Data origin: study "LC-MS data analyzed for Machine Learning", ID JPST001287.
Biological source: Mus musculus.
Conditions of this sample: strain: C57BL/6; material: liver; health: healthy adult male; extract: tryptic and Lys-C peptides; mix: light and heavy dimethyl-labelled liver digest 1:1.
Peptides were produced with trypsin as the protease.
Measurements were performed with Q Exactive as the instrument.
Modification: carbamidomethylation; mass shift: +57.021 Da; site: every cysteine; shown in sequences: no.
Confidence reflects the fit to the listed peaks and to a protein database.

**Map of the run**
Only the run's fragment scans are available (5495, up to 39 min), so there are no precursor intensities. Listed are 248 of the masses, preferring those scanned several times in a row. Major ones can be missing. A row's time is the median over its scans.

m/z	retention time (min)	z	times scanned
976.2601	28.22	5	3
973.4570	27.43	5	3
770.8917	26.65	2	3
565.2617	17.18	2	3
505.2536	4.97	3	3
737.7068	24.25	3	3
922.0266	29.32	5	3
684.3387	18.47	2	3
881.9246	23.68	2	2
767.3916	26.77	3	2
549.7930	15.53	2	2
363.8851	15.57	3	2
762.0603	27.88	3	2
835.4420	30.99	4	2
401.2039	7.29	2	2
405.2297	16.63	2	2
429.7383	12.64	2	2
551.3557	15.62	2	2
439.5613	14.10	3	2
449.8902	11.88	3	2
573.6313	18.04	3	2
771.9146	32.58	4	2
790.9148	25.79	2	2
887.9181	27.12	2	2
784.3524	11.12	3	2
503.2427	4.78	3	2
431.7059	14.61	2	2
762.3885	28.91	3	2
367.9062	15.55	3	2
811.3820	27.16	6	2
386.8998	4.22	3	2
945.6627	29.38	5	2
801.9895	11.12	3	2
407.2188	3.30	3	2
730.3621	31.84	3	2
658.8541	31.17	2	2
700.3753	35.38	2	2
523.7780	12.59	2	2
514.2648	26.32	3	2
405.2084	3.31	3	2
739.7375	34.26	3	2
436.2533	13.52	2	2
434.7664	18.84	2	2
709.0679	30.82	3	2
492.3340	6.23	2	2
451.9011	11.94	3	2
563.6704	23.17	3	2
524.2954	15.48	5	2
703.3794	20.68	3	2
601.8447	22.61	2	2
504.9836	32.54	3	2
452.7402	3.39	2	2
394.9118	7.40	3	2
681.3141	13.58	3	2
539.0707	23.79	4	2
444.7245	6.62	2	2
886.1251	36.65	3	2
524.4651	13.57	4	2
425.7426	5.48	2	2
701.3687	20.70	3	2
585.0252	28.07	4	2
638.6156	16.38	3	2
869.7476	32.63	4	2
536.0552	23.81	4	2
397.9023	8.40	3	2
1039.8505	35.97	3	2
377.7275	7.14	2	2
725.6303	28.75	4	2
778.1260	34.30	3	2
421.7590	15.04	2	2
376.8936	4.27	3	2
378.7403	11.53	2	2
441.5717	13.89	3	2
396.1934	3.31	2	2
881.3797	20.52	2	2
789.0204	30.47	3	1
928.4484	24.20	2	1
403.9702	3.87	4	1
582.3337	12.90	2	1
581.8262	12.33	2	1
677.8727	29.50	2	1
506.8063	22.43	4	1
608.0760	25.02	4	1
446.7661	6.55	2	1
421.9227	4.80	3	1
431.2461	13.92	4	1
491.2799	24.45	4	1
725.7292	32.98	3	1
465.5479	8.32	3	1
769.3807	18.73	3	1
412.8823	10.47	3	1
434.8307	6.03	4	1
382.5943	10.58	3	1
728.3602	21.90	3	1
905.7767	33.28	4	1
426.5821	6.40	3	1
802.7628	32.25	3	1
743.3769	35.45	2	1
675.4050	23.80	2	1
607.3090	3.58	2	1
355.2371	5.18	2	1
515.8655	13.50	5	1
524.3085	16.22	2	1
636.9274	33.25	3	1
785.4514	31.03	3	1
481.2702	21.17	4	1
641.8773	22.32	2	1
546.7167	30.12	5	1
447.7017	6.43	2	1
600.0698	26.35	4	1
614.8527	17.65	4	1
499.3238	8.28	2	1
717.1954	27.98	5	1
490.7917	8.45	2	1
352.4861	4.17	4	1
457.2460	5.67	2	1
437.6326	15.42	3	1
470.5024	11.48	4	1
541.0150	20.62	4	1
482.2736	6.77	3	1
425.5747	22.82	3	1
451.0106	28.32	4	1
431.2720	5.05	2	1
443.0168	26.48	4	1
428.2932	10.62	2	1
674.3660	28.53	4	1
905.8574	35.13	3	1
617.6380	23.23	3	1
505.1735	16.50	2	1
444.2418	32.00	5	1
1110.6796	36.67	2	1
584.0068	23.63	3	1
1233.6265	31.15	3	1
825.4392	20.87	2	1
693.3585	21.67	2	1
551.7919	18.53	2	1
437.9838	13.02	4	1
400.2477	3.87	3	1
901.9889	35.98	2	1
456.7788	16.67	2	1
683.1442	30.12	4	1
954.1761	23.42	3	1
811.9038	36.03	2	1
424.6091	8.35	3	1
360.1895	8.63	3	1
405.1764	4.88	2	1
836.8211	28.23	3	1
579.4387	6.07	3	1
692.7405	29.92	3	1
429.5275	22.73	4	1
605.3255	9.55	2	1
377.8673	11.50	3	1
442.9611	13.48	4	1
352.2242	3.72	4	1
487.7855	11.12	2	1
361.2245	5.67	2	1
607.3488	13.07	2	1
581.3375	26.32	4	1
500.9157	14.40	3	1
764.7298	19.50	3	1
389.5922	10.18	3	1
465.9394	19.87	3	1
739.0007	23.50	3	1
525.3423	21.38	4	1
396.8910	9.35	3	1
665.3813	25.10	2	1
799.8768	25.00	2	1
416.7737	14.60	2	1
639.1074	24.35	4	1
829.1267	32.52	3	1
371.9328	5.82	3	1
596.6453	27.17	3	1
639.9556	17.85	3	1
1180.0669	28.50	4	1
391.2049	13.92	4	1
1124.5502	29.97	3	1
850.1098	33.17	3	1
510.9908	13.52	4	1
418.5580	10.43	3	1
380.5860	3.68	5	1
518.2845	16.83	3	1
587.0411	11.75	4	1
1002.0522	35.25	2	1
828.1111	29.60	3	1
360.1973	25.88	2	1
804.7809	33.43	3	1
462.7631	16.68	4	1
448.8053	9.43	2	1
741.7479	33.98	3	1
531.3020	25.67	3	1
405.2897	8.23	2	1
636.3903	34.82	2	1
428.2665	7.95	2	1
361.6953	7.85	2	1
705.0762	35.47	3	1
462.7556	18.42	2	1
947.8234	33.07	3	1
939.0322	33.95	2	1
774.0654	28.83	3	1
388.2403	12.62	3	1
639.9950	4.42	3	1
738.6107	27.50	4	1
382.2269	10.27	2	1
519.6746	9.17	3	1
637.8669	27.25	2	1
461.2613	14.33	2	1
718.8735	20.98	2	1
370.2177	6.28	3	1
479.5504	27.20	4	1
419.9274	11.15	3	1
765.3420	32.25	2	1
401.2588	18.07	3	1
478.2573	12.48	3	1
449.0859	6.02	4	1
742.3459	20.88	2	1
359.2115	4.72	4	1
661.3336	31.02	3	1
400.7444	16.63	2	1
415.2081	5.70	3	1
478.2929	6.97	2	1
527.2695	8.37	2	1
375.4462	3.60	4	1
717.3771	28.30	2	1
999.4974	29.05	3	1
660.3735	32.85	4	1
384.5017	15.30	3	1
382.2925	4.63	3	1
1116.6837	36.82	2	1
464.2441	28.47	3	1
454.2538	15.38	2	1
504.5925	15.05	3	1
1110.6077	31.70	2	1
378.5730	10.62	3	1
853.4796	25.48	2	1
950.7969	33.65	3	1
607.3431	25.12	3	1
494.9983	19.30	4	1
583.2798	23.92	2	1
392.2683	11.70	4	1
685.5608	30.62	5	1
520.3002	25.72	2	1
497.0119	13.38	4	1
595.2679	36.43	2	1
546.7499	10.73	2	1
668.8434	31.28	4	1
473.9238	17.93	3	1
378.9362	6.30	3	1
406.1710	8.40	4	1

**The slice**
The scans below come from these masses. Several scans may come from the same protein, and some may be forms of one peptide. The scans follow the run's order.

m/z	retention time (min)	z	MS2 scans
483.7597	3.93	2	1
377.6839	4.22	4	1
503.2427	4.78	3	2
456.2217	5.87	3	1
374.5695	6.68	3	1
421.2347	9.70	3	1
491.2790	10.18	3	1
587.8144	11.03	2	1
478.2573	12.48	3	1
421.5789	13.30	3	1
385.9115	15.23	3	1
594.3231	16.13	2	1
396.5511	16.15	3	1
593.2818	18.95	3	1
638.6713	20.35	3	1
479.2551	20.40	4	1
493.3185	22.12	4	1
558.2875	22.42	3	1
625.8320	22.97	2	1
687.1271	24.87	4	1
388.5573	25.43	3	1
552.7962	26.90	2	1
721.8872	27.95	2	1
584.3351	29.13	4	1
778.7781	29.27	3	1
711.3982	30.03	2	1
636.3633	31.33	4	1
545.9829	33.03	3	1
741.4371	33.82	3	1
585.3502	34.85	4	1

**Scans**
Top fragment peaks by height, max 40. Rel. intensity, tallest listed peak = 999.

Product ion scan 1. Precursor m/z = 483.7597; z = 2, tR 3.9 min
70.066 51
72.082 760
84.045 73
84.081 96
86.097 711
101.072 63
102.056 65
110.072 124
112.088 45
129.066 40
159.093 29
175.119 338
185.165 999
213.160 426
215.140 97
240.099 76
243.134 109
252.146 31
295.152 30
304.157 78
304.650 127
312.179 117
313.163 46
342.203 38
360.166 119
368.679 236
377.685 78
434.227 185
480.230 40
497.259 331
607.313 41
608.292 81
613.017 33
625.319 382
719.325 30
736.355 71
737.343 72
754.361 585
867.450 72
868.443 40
Labelled peaks: 175.119 [y1], 312.179 [y2], 497.259 [y4], 625.319 [y5], 313.163 [y5(2+)], 754.361 [y6], 377.685 [y6(2+)], 867.450 [y7], 434.227 [y7(2+)], 213.160 [b2], 342.203 [b3], 295.152 [y2-NH3], 480.230 [y4-NH3], 608.292 [y5-NH3], 304.650 [y5-NH3(2+)], 736.355 [y6-H2O], 368.679 [y6-H2O(2+)], 185.165 [a2], 215.140 [int LE-CO], 243.134 [int LE], 72.082 [Imm-V], 84.045 [Imm-E-H2O], 86.097 [Imm-L/I], 101.072 [Imm-Q], 102.056 [Imm-E], 110.072 [Imm-H], 112.088 [Imm-R-NH3]
Peptide call: VLEQGQHR (almost certain)
From: 3-hydroxyanthranilate 3,4-dioxygenase (Haao, Q78JT3)

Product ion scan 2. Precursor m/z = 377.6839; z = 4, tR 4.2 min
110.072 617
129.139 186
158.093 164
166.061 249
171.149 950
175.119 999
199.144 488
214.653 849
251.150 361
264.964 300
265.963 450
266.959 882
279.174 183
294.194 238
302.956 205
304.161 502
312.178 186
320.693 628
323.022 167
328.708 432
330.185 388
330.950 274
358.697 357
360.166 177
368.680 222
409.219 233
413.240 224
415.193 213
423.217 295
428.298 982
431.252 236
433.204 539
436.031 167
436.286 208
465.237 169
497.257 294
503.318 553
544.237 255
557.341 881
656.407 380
Labelled peaks: 175.119 [y1], 304.161 [y2], 433.204 [y3], 294.194 [b2], 431.252 [b3], 330.185 [b5(2+)], 358.697 [b6(2+)], 423.217 [b7(2+)], 158.093 [y1-NH3], 415.193 [y3-H2O], 544.237 [y4-H2O], 413.240 [b3-H2O], 129.139 [a1], 110.072 [Imm-H]
Peptide call: K[Dimethyl]HHLDGETEEER (more likely than not); or [Dimethyl]-KHHLDGETEEER (less likely)
From: Glutathione S-transferase Mu 1 (Gstm1, P10649)

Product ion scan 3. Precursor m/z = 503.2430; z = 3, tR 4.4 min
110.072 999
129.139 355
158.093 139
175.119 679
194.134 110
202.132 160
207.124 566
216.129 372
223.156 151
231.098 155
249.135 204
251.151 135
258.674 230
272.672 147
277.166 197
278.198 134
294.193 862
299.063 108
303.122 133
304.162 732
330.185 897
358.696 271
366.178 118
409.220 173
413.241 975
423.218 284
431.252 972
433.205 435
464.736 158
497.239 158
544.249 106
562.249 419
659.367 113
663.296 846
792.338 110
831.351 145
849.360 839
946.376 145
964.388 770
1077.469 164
Labelled peaks: 175.119 [y1], 304.162 [y2], 433.205 [y3], 562.249 [y4], 663.296 [y5], 792.338 [y6], 849.360 [y7], 964.388 [y8], 1077.469 [y9], 294.193 [b2], 431.252 [b3], 216.129 [b3(2+)], 272.672 [b4(2+)], 659.367 [b5], 330.185 [b5(2+)], 358.696 [b6(2+)], 423.218 [b7(2+)], 158.093 [y1-NH3], 831.351 [y7-H2O], 946.376 [y8-H2O], 277.166 [b2-NH3], 413.241 [b3-H2O], 207.124 [b3-H2O(2+)], 464.736 [b8-H2O(2+)], 129.139 [a1], 497.239 [precursor-H2O(3+)], 223.156 [int HL-CO], 231.098 [int ET], 251.151 [int HL], 366.178 [int HLD], 110.072 [Imm-H]
Peptide call: [Dimethyl]-KHHLDGETEEER (highly likely)
From: Glutathione S-transferase Mu 1 (Gstm1, P10649)

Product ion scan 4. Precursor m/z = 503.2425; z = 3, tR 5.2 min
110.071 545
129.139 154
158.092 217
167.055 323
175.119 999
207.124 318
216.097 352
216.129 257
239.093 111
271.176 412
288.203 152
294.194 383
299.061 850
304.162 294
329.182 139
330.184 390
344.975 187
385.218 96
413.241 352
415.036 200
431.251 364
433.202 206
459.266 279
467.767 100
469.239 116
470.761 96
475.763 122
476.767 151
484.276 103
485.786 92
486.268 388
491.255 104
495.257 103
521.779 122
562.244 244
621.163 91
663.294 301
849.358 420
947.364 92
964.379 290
Same precursor as scan 3. Recurring here: scan 3's b5(2+), y1, y2, y3, y4, y5, y7 and y8.
Labelled peaks: 175.119 [y1], 304.162 [y2], 433.202 [y3], 562.244 [y4], 663.294 [y5], 849.358 [y7], 964.379 [y8], 294.194 [b2], 431.251 [b3], 216.129 [b3(2+)], 330.184 [b5(2+)], 158.092 [y1-NH3], 947.364 [y8-NH3], 413.241 [b3-H2O], 207.124 [b3-H2O(2+)], 129.139 [a1], 110.071 [Imm-H]
Peptide call: [Dimethyl]-KHHLDGETEEER (more likely than not); or K[Dimethyl]HHLDGETEEER (less likely)
From: Glutathione S-transferase Mu 1 (Gstm1, P10649)

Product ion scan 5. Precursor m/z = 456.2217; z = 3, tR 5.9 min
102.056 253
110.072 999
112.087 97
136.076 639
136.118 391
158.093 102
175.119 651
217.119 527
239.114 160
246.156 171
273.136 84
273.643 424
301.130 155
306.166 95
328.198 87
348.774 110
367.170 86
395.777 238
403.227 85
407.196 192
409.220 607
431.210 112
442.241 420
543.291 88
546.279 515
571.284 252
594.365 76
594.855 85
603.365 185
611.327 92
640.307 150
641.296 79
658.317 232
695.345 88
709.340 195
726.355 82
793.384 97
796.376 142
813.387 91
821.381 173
Labelled peaks: 175.119 [y1], 246.156 [y2], 409.220 [y3], 546.279 [y4], 273.643 [y4(2+)], 709.340 [y5], 796.376 [y6], 328.198 [b3], 442.241 [b4], 571.284 [b5], 658.317 [b6], 821.381 [b7], 158.093 [y1-NH3], 640.307 [b6-H2O], 641.296 [b6-NH3], 543.291 [a5], 793.384 [a7], 273.136 [int YH-CO], 301.130 [int YH], 102.056 [Imm-E], 110.072 [Imm-H], 112.087 [Imm-R-NH3], 136.076 [Imm-Y]
Peptide call: K[Dimethyl]GNNESYHYAR (about even); or [Dimethyl]-KGNNESYHYAR (less likely)
From: 1,4-alpha-glucan-branching enzyme (Gbe1, Q9D6Y9)

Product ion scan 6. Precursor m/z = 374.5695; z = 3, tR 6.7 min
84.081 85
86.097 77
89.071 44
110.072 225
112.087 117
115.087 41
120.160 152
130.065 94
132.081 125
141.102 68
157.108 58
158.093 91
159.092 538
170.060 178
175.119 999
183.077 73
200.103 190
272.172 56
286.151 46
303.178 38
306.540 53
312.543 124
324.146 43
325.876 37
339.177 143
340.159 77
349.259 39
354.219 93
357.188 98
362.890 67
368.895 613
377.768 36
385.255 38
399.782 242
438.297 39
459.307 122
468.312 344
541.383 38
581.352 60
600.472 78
Labelled peaks: 175.119 [y1], 272.172 [y2], 385.255 [y3], 541.383 [y4], 349.259 [y5(2+)], 399.782 [y6(2+)], 468.312 [y7(2+)], 312.543 [y7(3+)], 324.146 [b2], 157.108 [y1-H2O], 158.093 [y1-NH3], 459.307 [y7-H2O(2+)], 368.895 [precursor-NH3(3+)], 86.097 [Imm-L/I], 110.072 [Imm-H], 112.087 [Imm-R-NH3], 159.092 [Imm-W]
Peptide call: WHTK[Dimethyl]K[Dimethyl]LPR (highly likely)
From: Large ribosomal subunit protein uL3 (Rpl3, P27659) (or a close relative)

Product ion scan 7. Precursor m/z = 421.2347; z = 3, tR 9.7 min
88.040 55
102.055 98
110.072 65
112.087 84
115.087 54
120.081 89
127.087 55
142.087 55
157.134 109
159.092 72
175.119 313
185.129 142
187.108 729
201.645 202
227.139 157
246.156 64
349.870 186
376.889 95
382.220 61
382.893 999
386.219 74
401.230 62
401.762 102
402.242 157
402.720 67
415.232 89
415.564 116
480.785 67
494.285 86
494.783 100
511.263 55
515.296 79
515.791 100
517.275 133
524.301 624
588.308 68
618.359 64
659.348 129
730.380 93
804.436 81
Labelled peaks: 175.119 [y1], 246.156 [y2], 201.645 [y3(2+)], 618.359 [y5], 804.436 [y6], 402.720 [y6(2+)], 480.785 [y7(2+)], 524.301 [y8(2+)], 349.870 [y8(3+)], 382.893 [y9(3+)], 515.296 [y8-H2O(2+)], 515.791 [y8-NH3(2+)], 88.040 [a1], 187.108 [a2], 415.232 [precursor-H2O(3+)], 415.564 [precursor-NH3(3+)], 517.275 [int SK[Dimethyl]WS], 102.055 [Imm-E], 112.087 [Imm-R-NH3], 159.092 [Imm-W]
Peptide call: DVSK[Dimethyl]WSEK[Dimethyl]AR (highly likely)
From: Serine hydrolase BPHL (Bphl, Q8R164)

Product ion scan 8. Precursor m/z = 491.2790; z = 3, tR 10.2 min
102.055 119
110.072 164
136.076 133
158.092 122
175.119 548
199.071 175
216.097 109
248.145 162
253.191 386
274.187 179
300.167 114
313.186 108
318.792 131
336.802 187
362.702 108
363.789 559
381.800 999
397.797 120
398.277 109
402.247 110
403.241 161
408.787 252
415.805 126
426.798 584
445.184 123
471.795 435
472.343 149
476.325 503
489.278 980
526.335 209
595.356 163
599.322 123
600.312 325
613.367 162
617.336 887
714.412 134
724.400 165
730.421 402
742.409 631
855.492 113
Labelled peaks: 175.119 [y1], 274.187 [y2], 402.247 [y3], 489.278 [y4], 617.336 [y5], 730.421 [y6], 398.277 [b3], 526.335 [b4], 613.367 [b5], 742.409 [b6], 855.492 [b7], 158.092 [y1-NH3], 599.322 [y5-H2O], 600.312 [y5-NH3], 300.167 [y5-H2O(2+)], 253.191 [b2-NH3], 595.356 [b5-H2O], 724.400 [b6-H2O], 362.702 [b6-H2O(2+)], 714.412 [a6], 216.097 [int QS], 102.055 [Imm-E]
Peptide call: LK[Dimethyl]QQSELQSQVR (highly likely)
From: LIM and SH3 domain protein 1 (Lasp1, Q61792)

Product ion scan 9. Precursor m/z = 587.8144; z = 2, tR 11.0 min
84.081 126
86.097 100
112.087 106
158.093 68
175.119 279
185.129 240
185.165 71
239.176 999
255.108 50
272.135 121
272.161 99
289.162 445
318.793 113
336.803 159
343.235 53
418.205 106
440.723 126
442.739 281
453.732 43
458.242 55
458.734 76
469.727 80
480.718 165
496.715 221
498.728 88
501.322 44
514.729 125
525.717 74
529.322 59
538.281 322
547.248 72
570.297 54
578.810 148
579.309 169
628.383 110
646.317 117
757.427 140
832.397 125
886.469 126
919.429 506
Labelled peaks: 175.119 [y1], 289.162 [y2], 418.205 [y3], 547.248 [y4], 646.317 [y5], 832.397 [y6], 919.429 [y7], 538.281 [y8(2+)], 343.235 [b3], 628.383 [b5], 757.427 [b6], 886.469 [b7], 158.093 [y1-NH3], 272.135 [y2-NH3], 239.176 [b2-NH3], 578.810 [precursor-H2O(2+)], 112.087 [Imm-R-NH3], 579.309 [precursor-H2O(2+) iso1]
Peptide call: VK[Dimethyl]SWVEENR (highly likely)
From: 3-hydroxyanthranilate 3,4-dioxygenase (Haao, Q78JT3)

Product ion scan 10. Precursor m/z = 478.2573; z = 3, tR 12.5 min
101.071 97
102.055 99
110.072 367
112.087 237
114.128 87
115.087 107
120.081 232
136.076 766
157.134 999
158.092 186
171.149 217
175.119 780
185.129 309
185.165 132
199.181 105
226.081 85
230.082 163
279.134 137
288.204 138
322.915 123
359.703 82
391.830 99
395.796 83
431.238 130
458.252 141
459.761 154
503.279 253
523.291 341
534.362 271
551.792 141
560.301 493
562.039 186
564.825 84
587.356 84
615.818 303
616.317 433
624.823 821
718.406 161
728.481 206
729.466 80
Labelled peaks: 175.119 [y1], 431.238 [y4], 587.356 [y5], 718.406 [y6], 359.703 [y6(2+)], 459.761 [y8(2+)], 503.279 [y9(2+)], 560.301 [y10(2+)], 624.823 [y11(2+)], 185.129 [b2], 158.092 [y1-NH3], 551.792 [y10-NH3(2+)], 615.818 [y11-H2O(2+)], 616.317 [y11-NH3(2+)], 157.134 [a2], 101.071 [Imm-Q], 102.055 [Imm-E], 112.087 [Imm-R-NH3]
Peptide call: ALENSSIMK[Dimethyl]GAQR (highly likely)
From: Proline dehydrogenase 1, mitochondrial (Prodh, Q9WU79)

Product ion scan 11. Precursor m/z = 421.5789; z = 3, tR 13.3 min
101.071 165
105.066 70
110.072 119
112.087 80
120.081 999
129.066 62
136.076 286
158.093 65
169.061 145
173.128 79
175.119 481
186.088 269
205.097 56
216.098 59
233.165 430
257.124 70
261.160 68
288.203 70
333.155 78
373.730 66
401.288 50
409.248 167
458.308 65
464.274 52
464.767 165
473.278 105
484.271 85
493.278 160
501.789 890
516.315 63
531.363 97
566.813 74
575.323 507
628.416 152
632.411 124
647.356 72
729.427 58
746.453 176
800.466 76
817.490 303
Labelled peaks: 175.119 [y1], 531.363 [y4], 632.411 [y5], 746.453 [y6], 373.730 [y6(2+)], 817.490 [y7], 409.248 [y7(2+)], 473.278 [y8(2+)], 501.789 [y9(2+)], 575.323 [y10(2+)], 261.160 [b2], 158.093 [y1-NH3], 729.427 [y6-NH3], 800.466 [y7-NH3], 464.274 [y8-H2O(2+)], 464.767 [y8-NH3(2+)], 493.278 [y9-NH3(2+)], 566.813 [y10-NH3(2+)], 233.165 [a2], 186.088 [int GQ], 205.097 [int FG], 216.098 [int NT], 257.124 [int GQA], 333.155 [int FGQ], 101.071 [Imm-Q], 112.087 [Imm-R-NH3], 120.081 [Imm-F]
Peptide call: IFGQANTSLK[Dimethyl]R (highly likely)
From: Long-chain-fatty-acid--CoA ligase 1 (Acsl1, P41216)

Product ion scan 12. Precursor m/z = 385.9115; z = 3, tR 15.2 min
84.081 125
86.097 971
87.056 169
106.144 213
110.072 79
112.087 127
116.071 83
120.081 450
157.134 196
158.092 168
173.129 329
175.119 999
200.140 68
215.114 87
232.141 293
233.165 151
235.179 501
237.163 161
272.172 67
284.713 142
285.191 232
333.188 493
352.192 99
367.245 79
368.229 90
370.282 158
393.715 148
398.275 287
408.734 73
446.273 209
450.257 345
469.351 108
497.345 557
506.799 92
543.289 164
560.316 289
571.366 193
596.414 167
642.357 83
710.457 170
Labelled peaks: 175.119 [y1], 232.141 [y2], 333.188 [y3], 446.273 [y4], 560.316 [y5], 285.191 [b3], 398.275 [b4], 497.345 [b5], 596.414 [b6], 710.457 [b7], 158.092 [y1-NH3], 215.114 [y2-NH3], 543.289 [y5-NH3], 642.357 [y6-NH3], 370.282 [a4], 469.351 [a5], 86.097 [Imm-L/I], 87.056 [Imm-N], 112.087 [Imm-R-NH3]
Peptide call: AGK[Dimethyl]IVVNLTGR (highly likely)
From: Small ribosomal subunit protein uS8 (Rps15a, P62245)

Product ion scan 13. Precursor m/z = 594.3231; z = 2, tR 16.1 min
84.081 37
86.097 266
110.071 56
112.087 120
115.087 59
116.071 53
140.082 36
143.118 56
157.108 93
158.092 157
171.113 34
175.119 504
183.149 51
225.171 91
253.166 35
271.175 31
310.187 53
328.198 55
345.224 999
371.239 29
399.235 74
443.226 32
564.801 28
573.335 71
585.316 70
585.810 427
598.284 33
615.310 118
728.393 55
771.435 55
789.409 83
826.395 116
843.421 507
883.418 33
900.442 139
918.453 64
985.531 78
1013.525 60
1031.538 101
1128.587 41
Labelled peaks: 175.119 [y1], 345.224 [y3], 573.335 [y5], 789.409 [y7], 918.453 [y8], 1031.538 [y9], 399.235 [b3], 615.310 [b5], 728.393 [b6], 843.421 [b7], 900.442 [b8], 1013.525 [b9], 157.108 [y1-H2O], 158.092 [y1-NH3], 271.175 [y2-NH3], 328.198 [y3-NH3], 443.226 [y4-NH3], 253.166 [b2-NH3], 598.284 [b5-NH3], 826.395 [b7-NH3], 883.418 [b8-NH3], 371.239 [a3], 985.531 [a9], 585.316 [precursor-H2O(2+)], 585.810 [precursor-NH3(2+)], 143.118 [int GL-CO], 171.113 [int GL], 86.097 [Imm-L/I], 112.087 [Imm-R-NH3]
Peptide call: RLESELDGLR (almost certain)
From: 3-hydroxyanthranilate 3,4-dioxygenase (Haao, Q78JT3)

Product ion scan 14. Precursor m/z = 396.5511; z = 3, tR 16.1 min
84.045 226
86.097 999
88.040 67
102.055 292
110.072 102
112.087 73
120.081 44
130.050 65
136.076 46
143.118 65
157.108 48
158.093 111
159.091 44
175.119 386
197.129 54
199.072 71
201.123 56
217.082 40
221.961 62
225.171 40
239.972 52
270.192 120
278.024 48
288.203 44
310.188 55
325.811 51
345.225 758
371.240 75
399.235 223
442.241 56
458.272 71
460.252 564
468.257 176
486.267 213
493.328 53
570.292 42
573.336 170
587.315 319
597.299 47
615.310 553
The same neutral mass as scan 13, at another charge and at about the same time. Shared peaks include scan 13's b3, b5, y1, y3 and y5.
Labelled peaks: 175.119 [y1], 288.203 [y2], 345.225 [y3], 460.252 [y4], 573.336 [y5], 270.192 [b2], 399.235 [b3], 486.267 [b4], 615.310 [b5], 157.108 [y1-H2O], 158.093 [y1-NH3], 442.241 [y4-H2O], 468.257 [b4-H2O], 597.299 [b5-H2O], 371.240 [a3], 458.272 [a4], 587.315 [a5], 199.072 [int ES-H2O], 217.082 [int ES], 84.045 [Imm-E-H2O], 86.097 [Imm-L/I], 88.040 [Imm-D], 102.055 [Imm-E], 112.087 [Imm-R-NH3]
Peptide call: RLESELDGLR (almost certain)
From: 3-hydroxyanthranilate 3,4-dioxygenase (Haao, Q78JT3)

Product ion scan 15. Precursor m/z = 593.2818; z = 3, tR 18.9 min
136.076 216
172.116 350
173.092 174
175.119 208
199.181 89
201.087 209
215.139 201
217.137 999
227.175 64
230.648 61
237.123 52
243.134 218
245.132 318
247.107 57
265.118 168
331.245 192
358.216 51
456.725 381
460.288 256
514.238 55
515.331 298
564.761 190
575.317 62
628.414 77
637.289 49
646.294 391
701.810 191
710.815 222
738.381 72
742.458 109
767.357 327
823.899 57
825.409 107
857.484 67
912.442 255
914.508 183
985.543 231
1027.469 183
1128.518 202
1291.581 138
Labelled peaks: 175.119 [y1], 331.245 [y2], 460.288 [y3], 230.648 [y3(2+)], 575.317 [y4], 738.381 [y5], 825.409 [y6], 912.442 [y7], 456.725 [y7(2+)], 1027.469 [y8], 514.238 [y8(2+)], 1128.518 [y9], 564.761 [y9(2+)], 1291.581 [y10], 646.294 [y10(2+)], 710.815 [y11(2+)], 767.357 [y12(2+)], 823.899 [y13(2+)], 245.132 [b2], 358.216 [b3], 637.289 [y10-H2O(2+)], 701.810 [y11-H2O(2+)], 217.137 [a2], 199.181 [int LL-CO], 215.139 [int LE-CO], 227.175 [int LL], 237.123 [int YT-CO], 243.134 [int LE], 247.107 [int YT-H2O], 265.118 [int YT], 136.076 [Imm-Y]
Peptide call: MLLEYTDSSYDEK[Dimethyl]R (highly likely)
From: Glutathione S-transferase Mu 1 (Gstm1, P10649)

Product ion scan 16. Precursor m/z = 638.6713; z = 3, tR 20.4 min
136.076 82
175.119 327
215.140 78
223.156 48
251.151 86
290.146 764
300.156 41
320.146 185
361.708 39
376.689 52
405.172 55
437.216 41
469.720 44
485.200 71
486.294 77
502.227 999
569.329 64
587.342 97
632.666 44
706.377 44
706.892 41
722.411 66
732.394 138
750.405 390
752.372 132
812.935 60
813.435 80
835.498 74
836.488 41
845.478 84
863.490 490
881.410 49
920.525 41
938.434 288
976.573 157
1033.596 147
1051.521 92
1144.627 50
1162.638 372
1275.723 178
Labelled peaks: 175.119 [y1], 290.146 [y2], 405.172 [y3], 502.227 [y4], 320.146 [y5(2+)], 752.372 [y6], 376.689 [y6(2+)], 881.410 [y7], 938.434 [y8], 469.720 [y8(2+)], 1051.521 [y9], 486.294 [b4], 587.342 [b5], 750.405 [b6], 863.490 [b7], 976.573 [b8], 1033.596 [b9], 1162.638 [b10], 1275.723 [b11], 706.892 [b12(2+)], 812.935 [b14(2+)], 485.200 [y4-NH3], 569.329 [b5-H2O], 732.394 [b6-H2O], 845.478 [b7-H2O], 1144.627 [b10-H2O], 215.140 [a2], 722.411 [a6], 835.498 [a7], 632.666 [precursor-H2O(3+)], 223.156 [int LH-CO], 251.151 [int LH], 300.156 [int IGE], 437.216 [int GELH], 136.076 [Imm-Y], 813.435 [b14(2+) iso1]
Peptide call: ELSK[Dimethyl]TYIIGELHPDDR (highly likely)
From: Cytochrome b5 (Cyb5a, P56395)

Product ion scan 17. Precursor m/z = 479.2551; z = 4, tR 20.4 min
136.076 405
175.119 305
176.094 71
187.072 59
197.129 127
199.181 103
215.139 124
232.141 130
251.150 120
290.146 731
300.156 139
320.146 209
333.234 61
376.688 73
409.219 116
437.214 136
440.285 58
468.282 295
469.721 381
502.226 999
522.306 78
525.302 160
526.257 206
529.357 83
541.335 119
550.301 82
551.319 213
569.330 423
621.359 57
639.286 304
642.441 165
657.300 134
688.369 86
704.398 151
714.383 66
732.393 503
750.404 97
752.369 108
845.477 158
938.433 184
The same neutral mass as scan 16, in a different charge state and at about the same time. Shared peaks include that scan's y1, y2, y4, y5(2+), y6, y6(2+), y8 and y8(2+).
Labelled peaks: 175.119 [y1], 290.146 [y2], 502.226 [y4], 639.286 [y5], 320.146 [y5(2+)], 752.369 [y6], 376.688 [y6(2+)], 938.433 [y8], 469.721 [y8(2+)], 526.257 [y9(2+)], 750.404 [b6], 468.282 [b4-H2O], 569.330 [b5-H2O], 732.393 [b6-H2O], 845.477 [b7-H2O], 215.139 [a2], 187.072 [int GE], 251.150 [int LH], 300.156 [int IGE], 437.214 [int GELH], 136.076 [Imm-Y]
Peptide call: ELSK[Dimethyl]TYIIGELHPDDR (highly likely)
From: Cytochrome b5 (Cyb5a, P56395)

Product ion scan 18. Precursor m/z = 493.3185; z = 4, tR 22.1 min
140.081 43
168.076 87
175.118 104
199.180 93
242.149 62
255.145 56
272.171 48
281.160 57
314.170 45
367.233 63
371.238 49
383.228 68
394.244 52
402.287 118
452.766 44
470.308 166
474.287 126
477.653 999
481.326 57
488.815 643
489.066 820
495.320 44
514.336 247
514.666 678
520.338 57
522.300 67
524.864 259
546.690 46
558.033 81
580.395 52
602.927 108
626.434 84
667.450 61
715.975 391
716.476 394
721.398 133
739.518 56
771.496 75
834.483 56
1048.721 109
Labelled peaks: 175.118 [y1], 272.171 [y2], 371.238 [y3], 470.308 [y4], 626.434 [y5], 739.518 [y6], 1048.721 [y9], 524.864 [y9(2+)], 602.927 [y10(2+)], 402.287 [y10(3+)], 667.450 [y11(2+)], 715.975 [y12(2+)], 477.653 [y12(3+)], 520.338 [y13(3+)], 558.033 [y14(3+)], 255.145 [y2-NH3], 771.496 [y13-NH3(2+)], 168.076 [b2-H2O], 281.160 [b3-H2O], 394.244 [b4-H2O], 522.300 [b5-H2O], 452.766 [b8-H2O(2+)], 488.815 [precursor-H2O(4+)], 489.066 [precursor-NH3(4+)], 242.149 [int LQ], 383.228 [int PEK[Dimethyl]], 716.476 [y12(2+) iso1]
Peptide call: QGLLQPEK[Dimethyl]PIVLK[Dimethyl]VVPR (highly likely)
From: Cytochrome P450 3A11 (Cyp3a11, Q64459) (or a close relative)

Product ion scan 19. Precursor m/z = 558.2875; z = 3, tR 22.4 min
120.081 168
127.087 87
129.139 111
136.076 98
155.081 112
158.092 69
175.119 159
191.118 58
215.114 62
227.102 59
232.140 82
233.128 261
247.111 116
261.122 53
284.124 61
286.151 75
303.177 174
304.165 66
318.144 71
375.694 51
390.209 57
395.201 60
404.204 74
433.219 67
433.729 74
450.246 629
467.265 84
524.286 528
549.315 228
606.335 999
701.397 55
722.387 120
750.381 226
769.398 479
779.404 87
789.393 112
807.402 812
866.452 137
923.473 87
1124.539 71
Labelled peaks: 175.119 [y1], 232.140 [y2], 303.177 [y3], 450.246 [y4], 549.315 [y5], 606.335 [y6], 769.398 [y7], 866.452 [y8], 433.729 [y8(2+)], 923.473 [y9], 467.265 [b3], 524.286 [b4], 750.381 [b6], 375.694 [b6(2+)], 807.402 [b7], 404.204 [b7(2+)], 1124.539 [b10], 158.092 [y1-NH3], 215.114 [y2-NH3], 286.151 [y3-NH3], 433.219 [y4-NH3], 789.393 [b7-H2O], 395.201 [b7-H2O(2+)], 129.139 [a1], 722.387 [a6], 779.404 [a7], 127.087 [int GP-CO], 155.081 [int GP], 227.102 [int PE], 233.128 [int PY-CO], 261.122 [int PY], 284.124 [int GPE], 304.165 [int GVF], 318.144 [int YGP], 120.081 [Imm-F], 136.076 [Imm-Y]
Peptide call: K[Dimethyl]FYGPEGPYGVFAGR (more likely than not); or [Dimethyl]-KFYGPEGPYGVFAGR (less likely)
From: Membrane-associated progesterone receptor component 1 (Pgrmc1, O55022)

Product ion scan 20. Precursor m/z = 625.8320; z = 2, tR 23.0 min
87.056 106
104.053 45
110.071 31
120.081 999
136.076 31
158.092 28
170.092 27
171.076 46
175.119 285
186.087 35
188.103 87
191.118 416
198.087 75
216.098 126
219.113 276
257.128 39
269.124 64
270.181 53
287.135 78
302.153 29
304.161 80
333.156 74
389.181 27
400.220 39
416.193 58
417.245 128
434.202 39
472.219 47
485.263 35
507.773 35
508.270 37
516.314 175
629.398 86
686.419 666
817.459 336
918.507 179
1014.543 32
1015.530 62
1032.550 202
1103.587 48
Labelled peaks: 175.119 [y1], 304.161 [y2], 417.245 [y3], 516.314 [y4], 629.398 [y5], 686.419 [y6], 817.459 [y7], 918.507 [y8], 1032.550 [y9], 1103.587 [y10], 219.113 [b2], 333.156 [b3], 434.202 [b4], 158.092 [y1-NH3], 287.135 [y2-NH3], 400.220 [y3-NH3], 1014.543 [y9-H2O], 1015.530 [y9-NH3], 507.773 [y9-H2O(2+)], 508.270 [y9-NH3(2+)], 416.193 [b4-H2O], 191.118 [a2], 186.087 [int AN], 188.103 [int NT-CO], 198.087 [int NT-H2O], 216.098 [int NT], 270.181 [int GLV], 302.153 [int MGL], 87.056 [Imm-N], 104.053 [Imm-M], 120.081 [Imm-F]
Peptide call: FANTMGLVIER (almost certain)
From: 3-hydroxyanthranilate 3,4-dioxygenase (Haao, Q78JT3)

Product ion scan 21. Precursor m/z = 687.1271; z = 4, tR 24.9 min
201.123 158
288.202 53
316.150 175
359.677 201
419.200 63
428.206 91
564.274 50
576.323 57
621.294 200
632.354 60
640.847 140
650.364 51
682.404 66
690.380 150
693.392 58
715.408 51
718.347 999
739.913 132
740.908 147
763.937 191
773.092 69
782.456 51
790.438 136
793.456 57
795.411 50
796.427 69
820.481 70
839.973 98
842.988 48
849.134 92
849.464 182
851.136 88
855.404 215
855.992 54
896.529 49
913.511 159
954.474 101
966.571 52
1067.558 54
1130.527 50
Labelled peaks: 564.274 [y6], 621.294 [y7], 718.347 [y8], 359.677 [y8(2+)], 855.404 [y9], 428.206 [y9(2+)], 954.474 [y10], 1067.558 [y11], 773.092 [y23(3+)], 849.134 [y25(3+)], 201.123 [b2], 316.150 [b3], 740.908 [b14(2+)], 790.438 [b15(2+)], 839.973 [b16(2+)], 419.200 [y9-H2O(2+)], 632.354 [b12-NH3(2+)], 849.464 [y25(3+) iso1]
Peptide call: TVDLSSHLAK[Dimethyl]VTAEVVLVHPGGGSTSR (less likely)
From: Dolichyl-diphosphooligosaccharide--protein glycosyltransferase subunit 1 (Rpn1, Q91YQ5), if the peptide is right

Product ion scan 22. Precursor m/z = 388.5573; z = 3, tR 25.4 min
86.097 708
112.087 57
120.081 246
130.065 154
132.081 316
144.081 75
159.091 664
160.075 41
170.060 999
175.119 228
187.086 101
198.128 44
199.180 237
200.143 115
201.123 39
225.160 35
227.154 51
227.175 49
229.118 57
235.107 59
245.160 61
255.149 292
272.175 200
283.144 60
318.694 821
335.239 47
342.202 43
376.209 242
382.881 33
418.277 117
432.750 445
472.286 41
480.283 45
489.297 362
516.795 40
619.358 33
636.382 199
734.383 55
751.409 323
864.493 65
Labelled peaks: 175.119 [y1], 418.277 [y3], 245.160 [y4(2+)], 636.382 [y5], 318.694 [y5(2+)], 751.409 [y6], 376.209 [y6(2+)], 864.493 [y7], 432.750 [y7(2+)], 489.297 [y8(2+)], 472.286 [y4-NH3], 619.358 [y5-NH3], 734.383 [y6-NH3], 480.283 [y8-H2O(2+)], 272.175 [a2], 382.881 [precursor-NH3(3+)], 199.180 [int LL-CO], 201.123 [int LD-CO], 227.175 [int LL], 229.118 [int LD], 342.202 [int LLD], 86.097 [Imm-L/I], 112.087 [Imm-R-NH3], 120.081 [Imm-F], 159.091 [Imm-W]
Peptide call: WLLDFASK[Dimethyl]R (highly likely)
From: Long-chain-fatty-acid--CoA ligase 1 (Acsl1, P41216)

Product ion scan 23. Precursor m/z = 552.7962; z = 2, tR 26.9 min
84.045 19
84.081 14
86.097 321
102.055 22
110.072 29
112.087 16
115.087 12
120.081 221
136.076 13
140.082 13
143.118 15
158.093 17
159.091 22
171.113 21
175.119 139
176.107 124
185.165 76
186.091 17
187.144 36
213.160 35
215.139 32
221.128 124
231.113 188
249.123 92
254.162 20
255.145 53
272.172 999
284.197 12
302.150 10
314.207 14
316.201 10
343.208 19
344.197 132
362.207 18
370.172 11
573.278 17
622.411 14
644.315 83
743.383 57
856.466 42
Labelled peaks: 175.119 [y1], 272.172 [y2], 573.278 [y4], 644.315 [y5], 743.383 [y6], 856.466 [y7], 249.123 [b2], 362.207 [b3], 158.093 [y1-NH3], 254.162 [y2-H2O], 255.145 [y2-NH3], 370.172 [y3-NH3], 231.113 [b2-H2O], 344.197 [b3-H2O], 221.128 [a2], 143.118 [int VA-CO], 171.113 [int VA], 185.165 [int LV-CO], 187.144 [int TL-CO], 213.160 [int LV], 215.139 [int TL], 284.197 [int LVA], 314.207 [int TLV], 86.097 [Imm-L/I], 112.087 [Imm-R-NH3], 120.081 [Imm-F], 159.091 [Imm-W]
Peptide call: FTLVAWDPR (almost certain)
From: Serine hydrolase BPHL (Bphl, Q8R164)

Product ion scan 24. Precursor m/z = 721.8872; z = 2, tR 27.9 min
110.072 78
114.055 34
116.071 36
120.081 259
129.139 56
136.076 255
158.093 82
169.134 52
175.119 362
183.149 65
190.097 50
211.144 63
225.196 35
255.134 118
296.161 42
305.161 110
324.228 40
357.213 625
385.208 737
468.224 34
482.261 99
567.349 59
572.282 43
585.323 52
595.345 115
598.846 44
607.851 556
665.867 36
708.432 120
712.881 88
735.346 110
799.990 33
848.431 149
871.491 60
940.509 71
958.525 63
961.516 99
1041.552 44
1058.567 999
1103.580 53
Labelled peaks: 175.119 [y1], 572.282 [y4], 735.346 [y5], 848.431 [y6], 961.516 [y7], 1058.567 [y8], 708.432 [b7], 871.491 [b8], 958.525 [b9], 158.093 [y1-NH3], 305.161 [y2-NH3], 468.224 [y3-NH3], 1041.552 [y8-NH3], 585.323 [y9-NH3(2+)], 1103.580 [b10-H2O], 712.881 [precursor-H2O(2+)], 183.149 [int PI-CO], 211.144 [int PI], 324.228 [int PIL], 120.081 [Imm-F], 136.076 [Imm-Y]
Peptide call: QAGKPILYSYFR (highly likely)
From: Maleylacetoacetate isomerase (Gstz1, Q9WVL0)

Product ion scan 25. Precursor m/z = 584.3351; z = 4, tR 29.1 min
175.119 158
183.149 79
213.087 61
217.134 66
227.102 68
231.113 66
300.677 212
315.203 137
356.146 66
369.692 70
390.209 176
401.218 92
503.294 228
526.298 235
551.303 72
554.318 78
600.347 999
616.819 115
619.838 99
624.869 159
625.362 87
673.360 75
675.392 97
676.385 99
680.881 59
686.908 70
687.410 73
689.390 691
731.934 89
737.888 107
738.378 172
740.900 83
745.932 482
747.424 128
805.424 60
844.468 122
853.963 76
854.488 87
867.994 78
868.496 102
Labelled peaks: 175.119 [y1], 390.209 [y3], 503.294 [y4], 600.347 [y5], 300.677 [y5(2+)], 844.468 [y7], 315.203 [b3], 526.298 [b5], 738.378 [b7], 369.692 [b7(2+)], 624.869 [b11(2+)], 689.390 [b12(2+)], 745.932 [b13(2+)], 867.994 [b15(2+)], 680.881 [b12-NH3(2+)], 213.087 [int PD], 868.496 [b15(2+) iso1]
Peptide call: TGK[Dimethyl]PNPDQLLK[Dimethyl]ELPFPLNTR (highly likely)
From: 3-hydroxyanthranilate 3,4-dioxygenase (Haao, Q78JT3)

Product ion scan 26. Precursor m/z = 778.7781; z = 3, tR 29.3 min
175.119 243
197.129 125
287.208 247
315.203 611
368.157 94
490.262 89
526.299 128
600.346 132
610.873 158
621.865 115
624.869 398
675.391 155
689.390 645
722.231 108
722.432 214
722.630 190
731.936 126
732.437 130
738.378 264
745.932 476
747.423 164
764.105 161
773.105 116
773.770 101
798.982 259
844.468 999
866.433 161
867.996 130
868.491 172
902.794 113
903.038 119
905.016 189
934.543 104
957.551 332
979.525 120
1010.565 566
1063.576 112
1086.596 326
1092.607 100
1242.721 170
The same neutral mass as scan 25, at another charge and at about the same time. Recurring here: that scan's b7, b11(2+), b12(2+), b13(2+), b15(2+), y1, y5 and y7.
Labelled peaks: 175.119 [y1], 600.346 [y5], 844.468 [y7], 957.551 [y8], 1086.596 [y9], 1242.721 [y10], 621.865 [y10(2+)], 798.982 [y13(2+)], 905.016 [y15(2+)], 1010.565 [y17(2+)], 315.203 [b3], 526.299 [b5], 738.378 [b7], 866.433 [b8], 979.525 [b9], 490.262 [b9(2+)], 1092.607 [b10], 624.869 [b11(2+)], 689.390 [b12(2+)], 745.932 [b13(2+)], 867.996 [b15(2+)], 287.208 [a3], 773.105 [precursor-NH3(3+)], 868.491 [b15(2+) iso1]
Peptide call: TGK[Dimethyl]PNPDQLLK[Dimethyl]ELPFPLNTR (highly likely)
From: 3-hydroxyanthranilate 3,4-dioxygenase (Haao, Q78JT3)

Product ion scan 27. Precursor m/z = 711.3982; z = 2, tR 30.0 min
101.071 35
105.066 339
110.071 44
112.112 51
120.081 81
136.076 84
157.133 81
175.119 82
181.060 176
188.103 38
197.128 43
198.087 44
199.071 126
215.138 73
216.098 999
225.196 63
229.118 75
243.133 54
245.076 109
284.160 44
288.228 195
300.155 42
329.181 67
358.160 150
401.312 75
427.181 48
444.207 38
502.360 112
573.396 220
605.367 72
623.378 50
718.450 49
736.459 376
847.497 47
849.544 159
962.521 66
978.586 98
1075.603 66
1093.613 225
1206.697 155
Labelled peaks: 288.228 [y2], 401.312 [y3], 502.360 [y4], 573.396 [y5], 736.459 [y6], 849.544 [y7], 978.586 [y8], 1093.613 [y9], 1206.697 [y10], 216.098 [b2], 329.181 [b3], 444.207 [b4], 718.450 [y6-H2O], 1075.603 [y9-H2O], 198.087 [b2-H2O], 199.071 [b2-NH3], 427.181 [b4-NH3], 188.103 [a2], 197.128 [int TI-H2O], 215.138 [int TI], 229.118 [int ID], 243.133 [int EL], 245.076 [int DE], 358.160 [int IDE], 101.071 [Imm-Q], 136.076 [Imm-Y]
Peptide call: SQIDELYATIK[Dimethyl]I (highly likely)
From: Long-chain-fatty-acid--CoA ligase 1 (Acsl1, P41216)

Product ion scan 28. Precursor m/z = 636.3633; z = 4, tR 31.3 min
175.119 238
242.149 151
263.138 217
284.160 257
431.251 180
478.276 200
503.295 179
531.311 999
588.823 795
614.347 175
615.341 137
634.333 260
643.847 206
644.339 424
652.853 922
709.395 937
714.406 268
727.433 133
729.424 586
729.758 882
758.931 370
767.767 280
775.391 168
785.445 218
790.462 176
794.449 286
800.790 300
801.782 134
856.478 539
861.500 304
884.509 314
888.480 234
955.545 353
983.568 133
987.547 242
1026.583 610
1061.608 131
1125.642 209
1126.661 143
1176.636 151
Labelled peaks: 175.119 [y1], 503.295 [y5], 634.333 [y6], 790.462 [y7], 861.500 [y8], 431.251 [y8(2+)], 1061.608 [y10], 531.311 [y10(2+)], 1176.636 [y11], 588.823 [y11(2+)], 652.853 [y12(2+)], 709.395 [y13(2+)], 758.931 [y14(2+)], 794.449 [y15(2+)], 729.424 [y20(3+)], 767.767 [y21(3+)], 800.790 [y22(3+)], 242.149 [b3], 614.347 [b6], 727.433 [b7], 856.478 [b8], 955.545 [b9], 478.276 [b9(2+)], 1026.583 [b10], 1125.642 [b11], 643.847 [y12-H2O(2+)], 644.339 [y12-NH3(2+)], 785.445 [y15-H2O(2+)], 729.758 [y20(3+) iso1]
Peptide call: AAVDTK[Dimethyl]LEVAVLQDSIAK[Dimethyl]MGIASR (highly likely)
From: Proline dehydrogenase 1, mitochondrial (Prodh, Q9WU79)

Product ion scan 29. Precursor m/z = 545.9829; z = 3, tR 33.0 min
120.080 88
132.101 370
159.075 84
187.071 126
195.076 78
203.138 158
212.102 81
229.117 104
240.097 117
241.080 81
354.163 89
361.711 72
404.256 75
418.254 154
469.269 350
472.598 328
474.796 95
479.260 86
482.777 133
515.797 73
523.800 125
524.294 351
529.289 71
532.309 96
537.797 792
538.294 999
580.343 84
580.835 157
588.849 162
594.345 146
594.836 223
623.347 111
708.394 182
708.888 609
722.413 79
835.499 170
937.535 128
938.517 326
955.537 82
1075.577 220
Labelled peaks: 132.101 [y1], 203.138 [y2], 955.537 [b8], 240.097 [b2-H2O], 241.080 [b2-NH3], 354.163 [b3-NH3], 937.535 [b8-H2O], 938.517 [b8-NH3], 469.269 [b8-H2O(2+)], 1075.577 [b9-NH3], 537.797 [b9-H2O(2+)], 538.294 [b9-NH3(2+)], 594.345 [b10-H2O(2+)], 594.836 [b10-NH3(2+)], 708.394 [b12-H2O(2+)], 708.888 [b12-NH3(2+)], 159.075 [int DA-CO], 187.071 [int DA], 229.117 [int ID], 479.260 [int IDHI]
Peptide call: QELVTK[Dimethyl]IDHILDAL (less likely)
From: Dolichyl-diphosphooligosaccharide--protein glycosyltransferase subunit 1 (Rpn1, Q91YQ5), if the peptide is right

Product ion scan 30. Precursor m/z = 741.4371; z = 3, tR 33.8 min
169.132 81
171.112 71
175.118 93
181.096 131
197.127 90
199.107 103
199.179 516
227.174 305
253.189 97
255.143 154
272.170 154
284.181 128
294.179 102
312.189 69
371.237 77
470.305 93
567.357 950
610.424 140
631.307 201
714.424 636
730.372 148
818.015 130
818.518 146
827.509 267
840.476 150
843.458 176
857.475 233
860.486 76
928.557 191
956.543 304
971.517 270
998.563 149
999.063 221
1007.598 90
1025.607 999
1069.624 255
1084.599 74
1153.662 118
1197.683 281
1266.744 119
Labelled peaks: 175.118 [y1], 272.170 [y2], 371.237 [y3], 470.305 [y4], 567.357 [y5], 284.181 [y5(2+)], 714.424 [y6], 827.509 [y7], 928.557 [y8], 1025.607 [y9], 1153.662 [y10], 1266.744 [y11], 818.015 [y14(2+)], 998.563 [y17(2+)], 227.174 [b2], 857.475 [b7], 956.543 [b8], 1069.624 [b9], 1197.683 [b10], 255.143 [y2-NH3], 1007.598 [y9-H2O], 199.179 [a2], 169.132 [int PV-CO], 171.112 [int PT-CO], 181.096 [int PT-H2O], 197.127 [int PV], 199.107 [int PT], 294.179 [int PTI-H2O], 312.189 [int PTI], 818.518 [y14(2+) iso1], 999.063 [y17(2+) iso1]
Peptide call: LLMDDLK[Dimethyl]VLQPTIFPVVPR (highly likely)
From: Long-chain-fatty-acid--CoA ligase 1 (Acsl1, P41216)

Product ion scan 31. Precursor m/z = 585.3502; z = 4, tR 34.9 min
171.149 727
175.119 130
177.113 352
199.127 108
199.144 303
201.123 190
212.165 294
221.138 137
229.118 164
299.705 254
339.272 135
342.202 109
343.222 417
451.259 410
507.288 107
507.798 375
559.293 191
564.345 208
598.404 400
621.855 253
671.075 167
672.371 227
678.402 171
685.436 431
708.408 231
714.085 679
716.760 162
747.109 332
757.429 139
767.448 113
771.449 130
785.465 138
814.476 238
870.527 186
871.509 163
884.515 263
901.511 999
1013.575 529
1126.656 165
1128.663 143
Labelled peaks: 175.119 [y1], 598.404 [y5], 299.705 [y5(2+)], 685.436 [y6], 343.222 [y6(2+)], 814.476 [y7], 901.511 [y8], 451.259 [y8(2+)], 507.798 [y9(2+)], 564.345 [y10(2+)], 621.855 [y11(2+)], 678.402 [y12(2+)], 671.075 [y17(3+)], 714.085 [y18(3+)], 747.109 [y19(3+)], 199.144 [b2], 757.429 [b6], 171.149 [a2], 201.123 [int IS], 229.118 [int VE], 342.202 [int ILD], 559.293 [int ECIK[Dimethyl]]
Peptide call: VVECIK[Dimethyl]IILDLISESPIK[Dimethyl]GR (highly likely)
From: Heterogeneous nuclear ribonucleoprotein K (Hnrnpk, P61979)

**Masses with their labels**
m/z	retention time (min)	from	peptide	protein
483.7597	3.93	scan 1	VLEQGQHR	Haao
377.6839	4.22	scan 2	K[Dimethyl]HHLDGETEEER (site uncertain)	Gstm1
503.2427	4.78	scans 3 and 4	[Dimethyl]-KHHLDGETEEER	Gstm1
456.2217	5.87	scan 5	K[Dimethyl]GNNESYHYAR (site uncertain)	Gbe1
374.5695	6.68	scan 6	WHTK[Dimethyl]K[Dimethyl]LPR	Rpl3 (or a close relative)
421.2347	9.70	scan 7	DVSK[Dimethyl]WSEK[Dimethyl]AR	Bphl
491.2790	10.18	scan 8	LK[Dimethyl]QQSELQSQVR	Lasp1
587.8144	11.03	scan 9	VK[Dimethyl]SWVEENR	Haao
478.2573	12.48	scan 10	ALENSSIMK[Dimethyl]GAQR	Prodh
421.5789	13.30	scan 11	IFGQANTSLK[Dimethyl]R	Acsl1
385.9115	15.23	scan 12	AGK[Dimethyl]IVVNLTGR	Rps15a
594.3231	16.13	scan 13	RLESELDGLR	Haao
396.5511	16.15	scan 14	RLESELDGLR	Haao
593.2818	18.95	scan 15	MLLEYTDSSYDEK[Dimethyl]R	Gstm1
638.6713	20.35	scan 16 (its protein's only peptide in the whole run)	ELSK[Dimethyl]TYIIGELHPDDR	Cyb5a (rests on one peptide)
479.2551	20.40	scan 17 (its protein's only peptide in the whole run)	ELSK[Dimethyl]TYIIGELHPDDR	Cyb5a (rests on one peptide)
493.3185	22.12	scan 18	QGLLQPEK[Dimethyl]PIVLK[Dimethyl]VVPR	Cyp3a11 (or a close relative)
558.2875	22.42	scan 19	K[Dimethyl]FYGPEGPYGVFAGR (site uncertain)	Pgrmc1
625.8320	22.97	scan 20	FANTMGLVIER	Haao
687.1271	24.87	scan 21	TVDLSSHLAK[Dimethyl]VTAEVVLVHPGGGSTSR (only a guess)	Rpn1, if the peptide is right
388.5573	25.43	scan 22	WLLDFASK[Dimethyl]R	Acsl1
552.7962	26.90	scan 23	FTLVAWDPR	Bphl
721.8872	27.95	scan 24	QAGKPILYSYFR	Gstz1
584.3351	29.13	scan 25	TGK[Dimethyl]PNPDQLLK[Dimethyl]ELPFPLNTR	Haao
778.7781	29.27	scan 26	TGK[Dimethyl]PNPDQLLK[Dimethyl]ELPFPLNTR	Haao
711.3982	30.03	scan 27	SQIDELYATIK[Dimethyl]I	Acsl1
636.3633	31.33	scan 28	AAVDTK[Dimethyl]LEVAVLQDSIAK[Dimethyl]MGIASR	Prodh
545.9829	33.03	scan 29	QELVTK[Dimethyl]IDHILDAL (only a guess)	Rpn1, if the peptide is right
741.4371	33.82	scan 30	LLMDDLK[Dimethyl]VLQPTIFPVVPR	Acsl1
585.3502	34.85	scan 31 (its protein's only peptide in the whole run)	VVECIK[Dimethyl]IILDLISESPIK[Dimethyl]GR	Hnrnpk (rests on one peptide)

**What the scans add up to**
- Scans 1, 9, 13, 14, 20, 25 and 26: 5 peptides of 3-hydroxyanthranilate 3,4-dioxygenase (Haao, Q78JT3). These scans cover residues 7-15, 66-73, 96-106, 108-117 and 156-175 of its 286 residues.
- Scans 2, 3, 4 and 15: 2 peptides of Glutathione S-transferase Mu 1 (Gstm1, P10649). These scans cover residues 19-32 and 83-94 of its 218 residues.
- Scans 7 and 23: 2 peptides of Serine hydrolase BPHL (Bphl, Q8R164). These scans cover residues 89-97 and 181-190 of its 291 residues.
- Scans 10 and 28: 2 peptides of Proline dehydrogenase 1, mitochondrial (Prodh, Q9WU79). These scans cover residues 270-293 and 564-576 of its 599 residues.
- Scans 11, 22, 27 and 30: 4 peptides of Long-chain-fatty-acid--CoA ligase 1 (Acsl1, P41216). These scans cover residues 351-369, 378-397 and 688-699 of its 699 residues.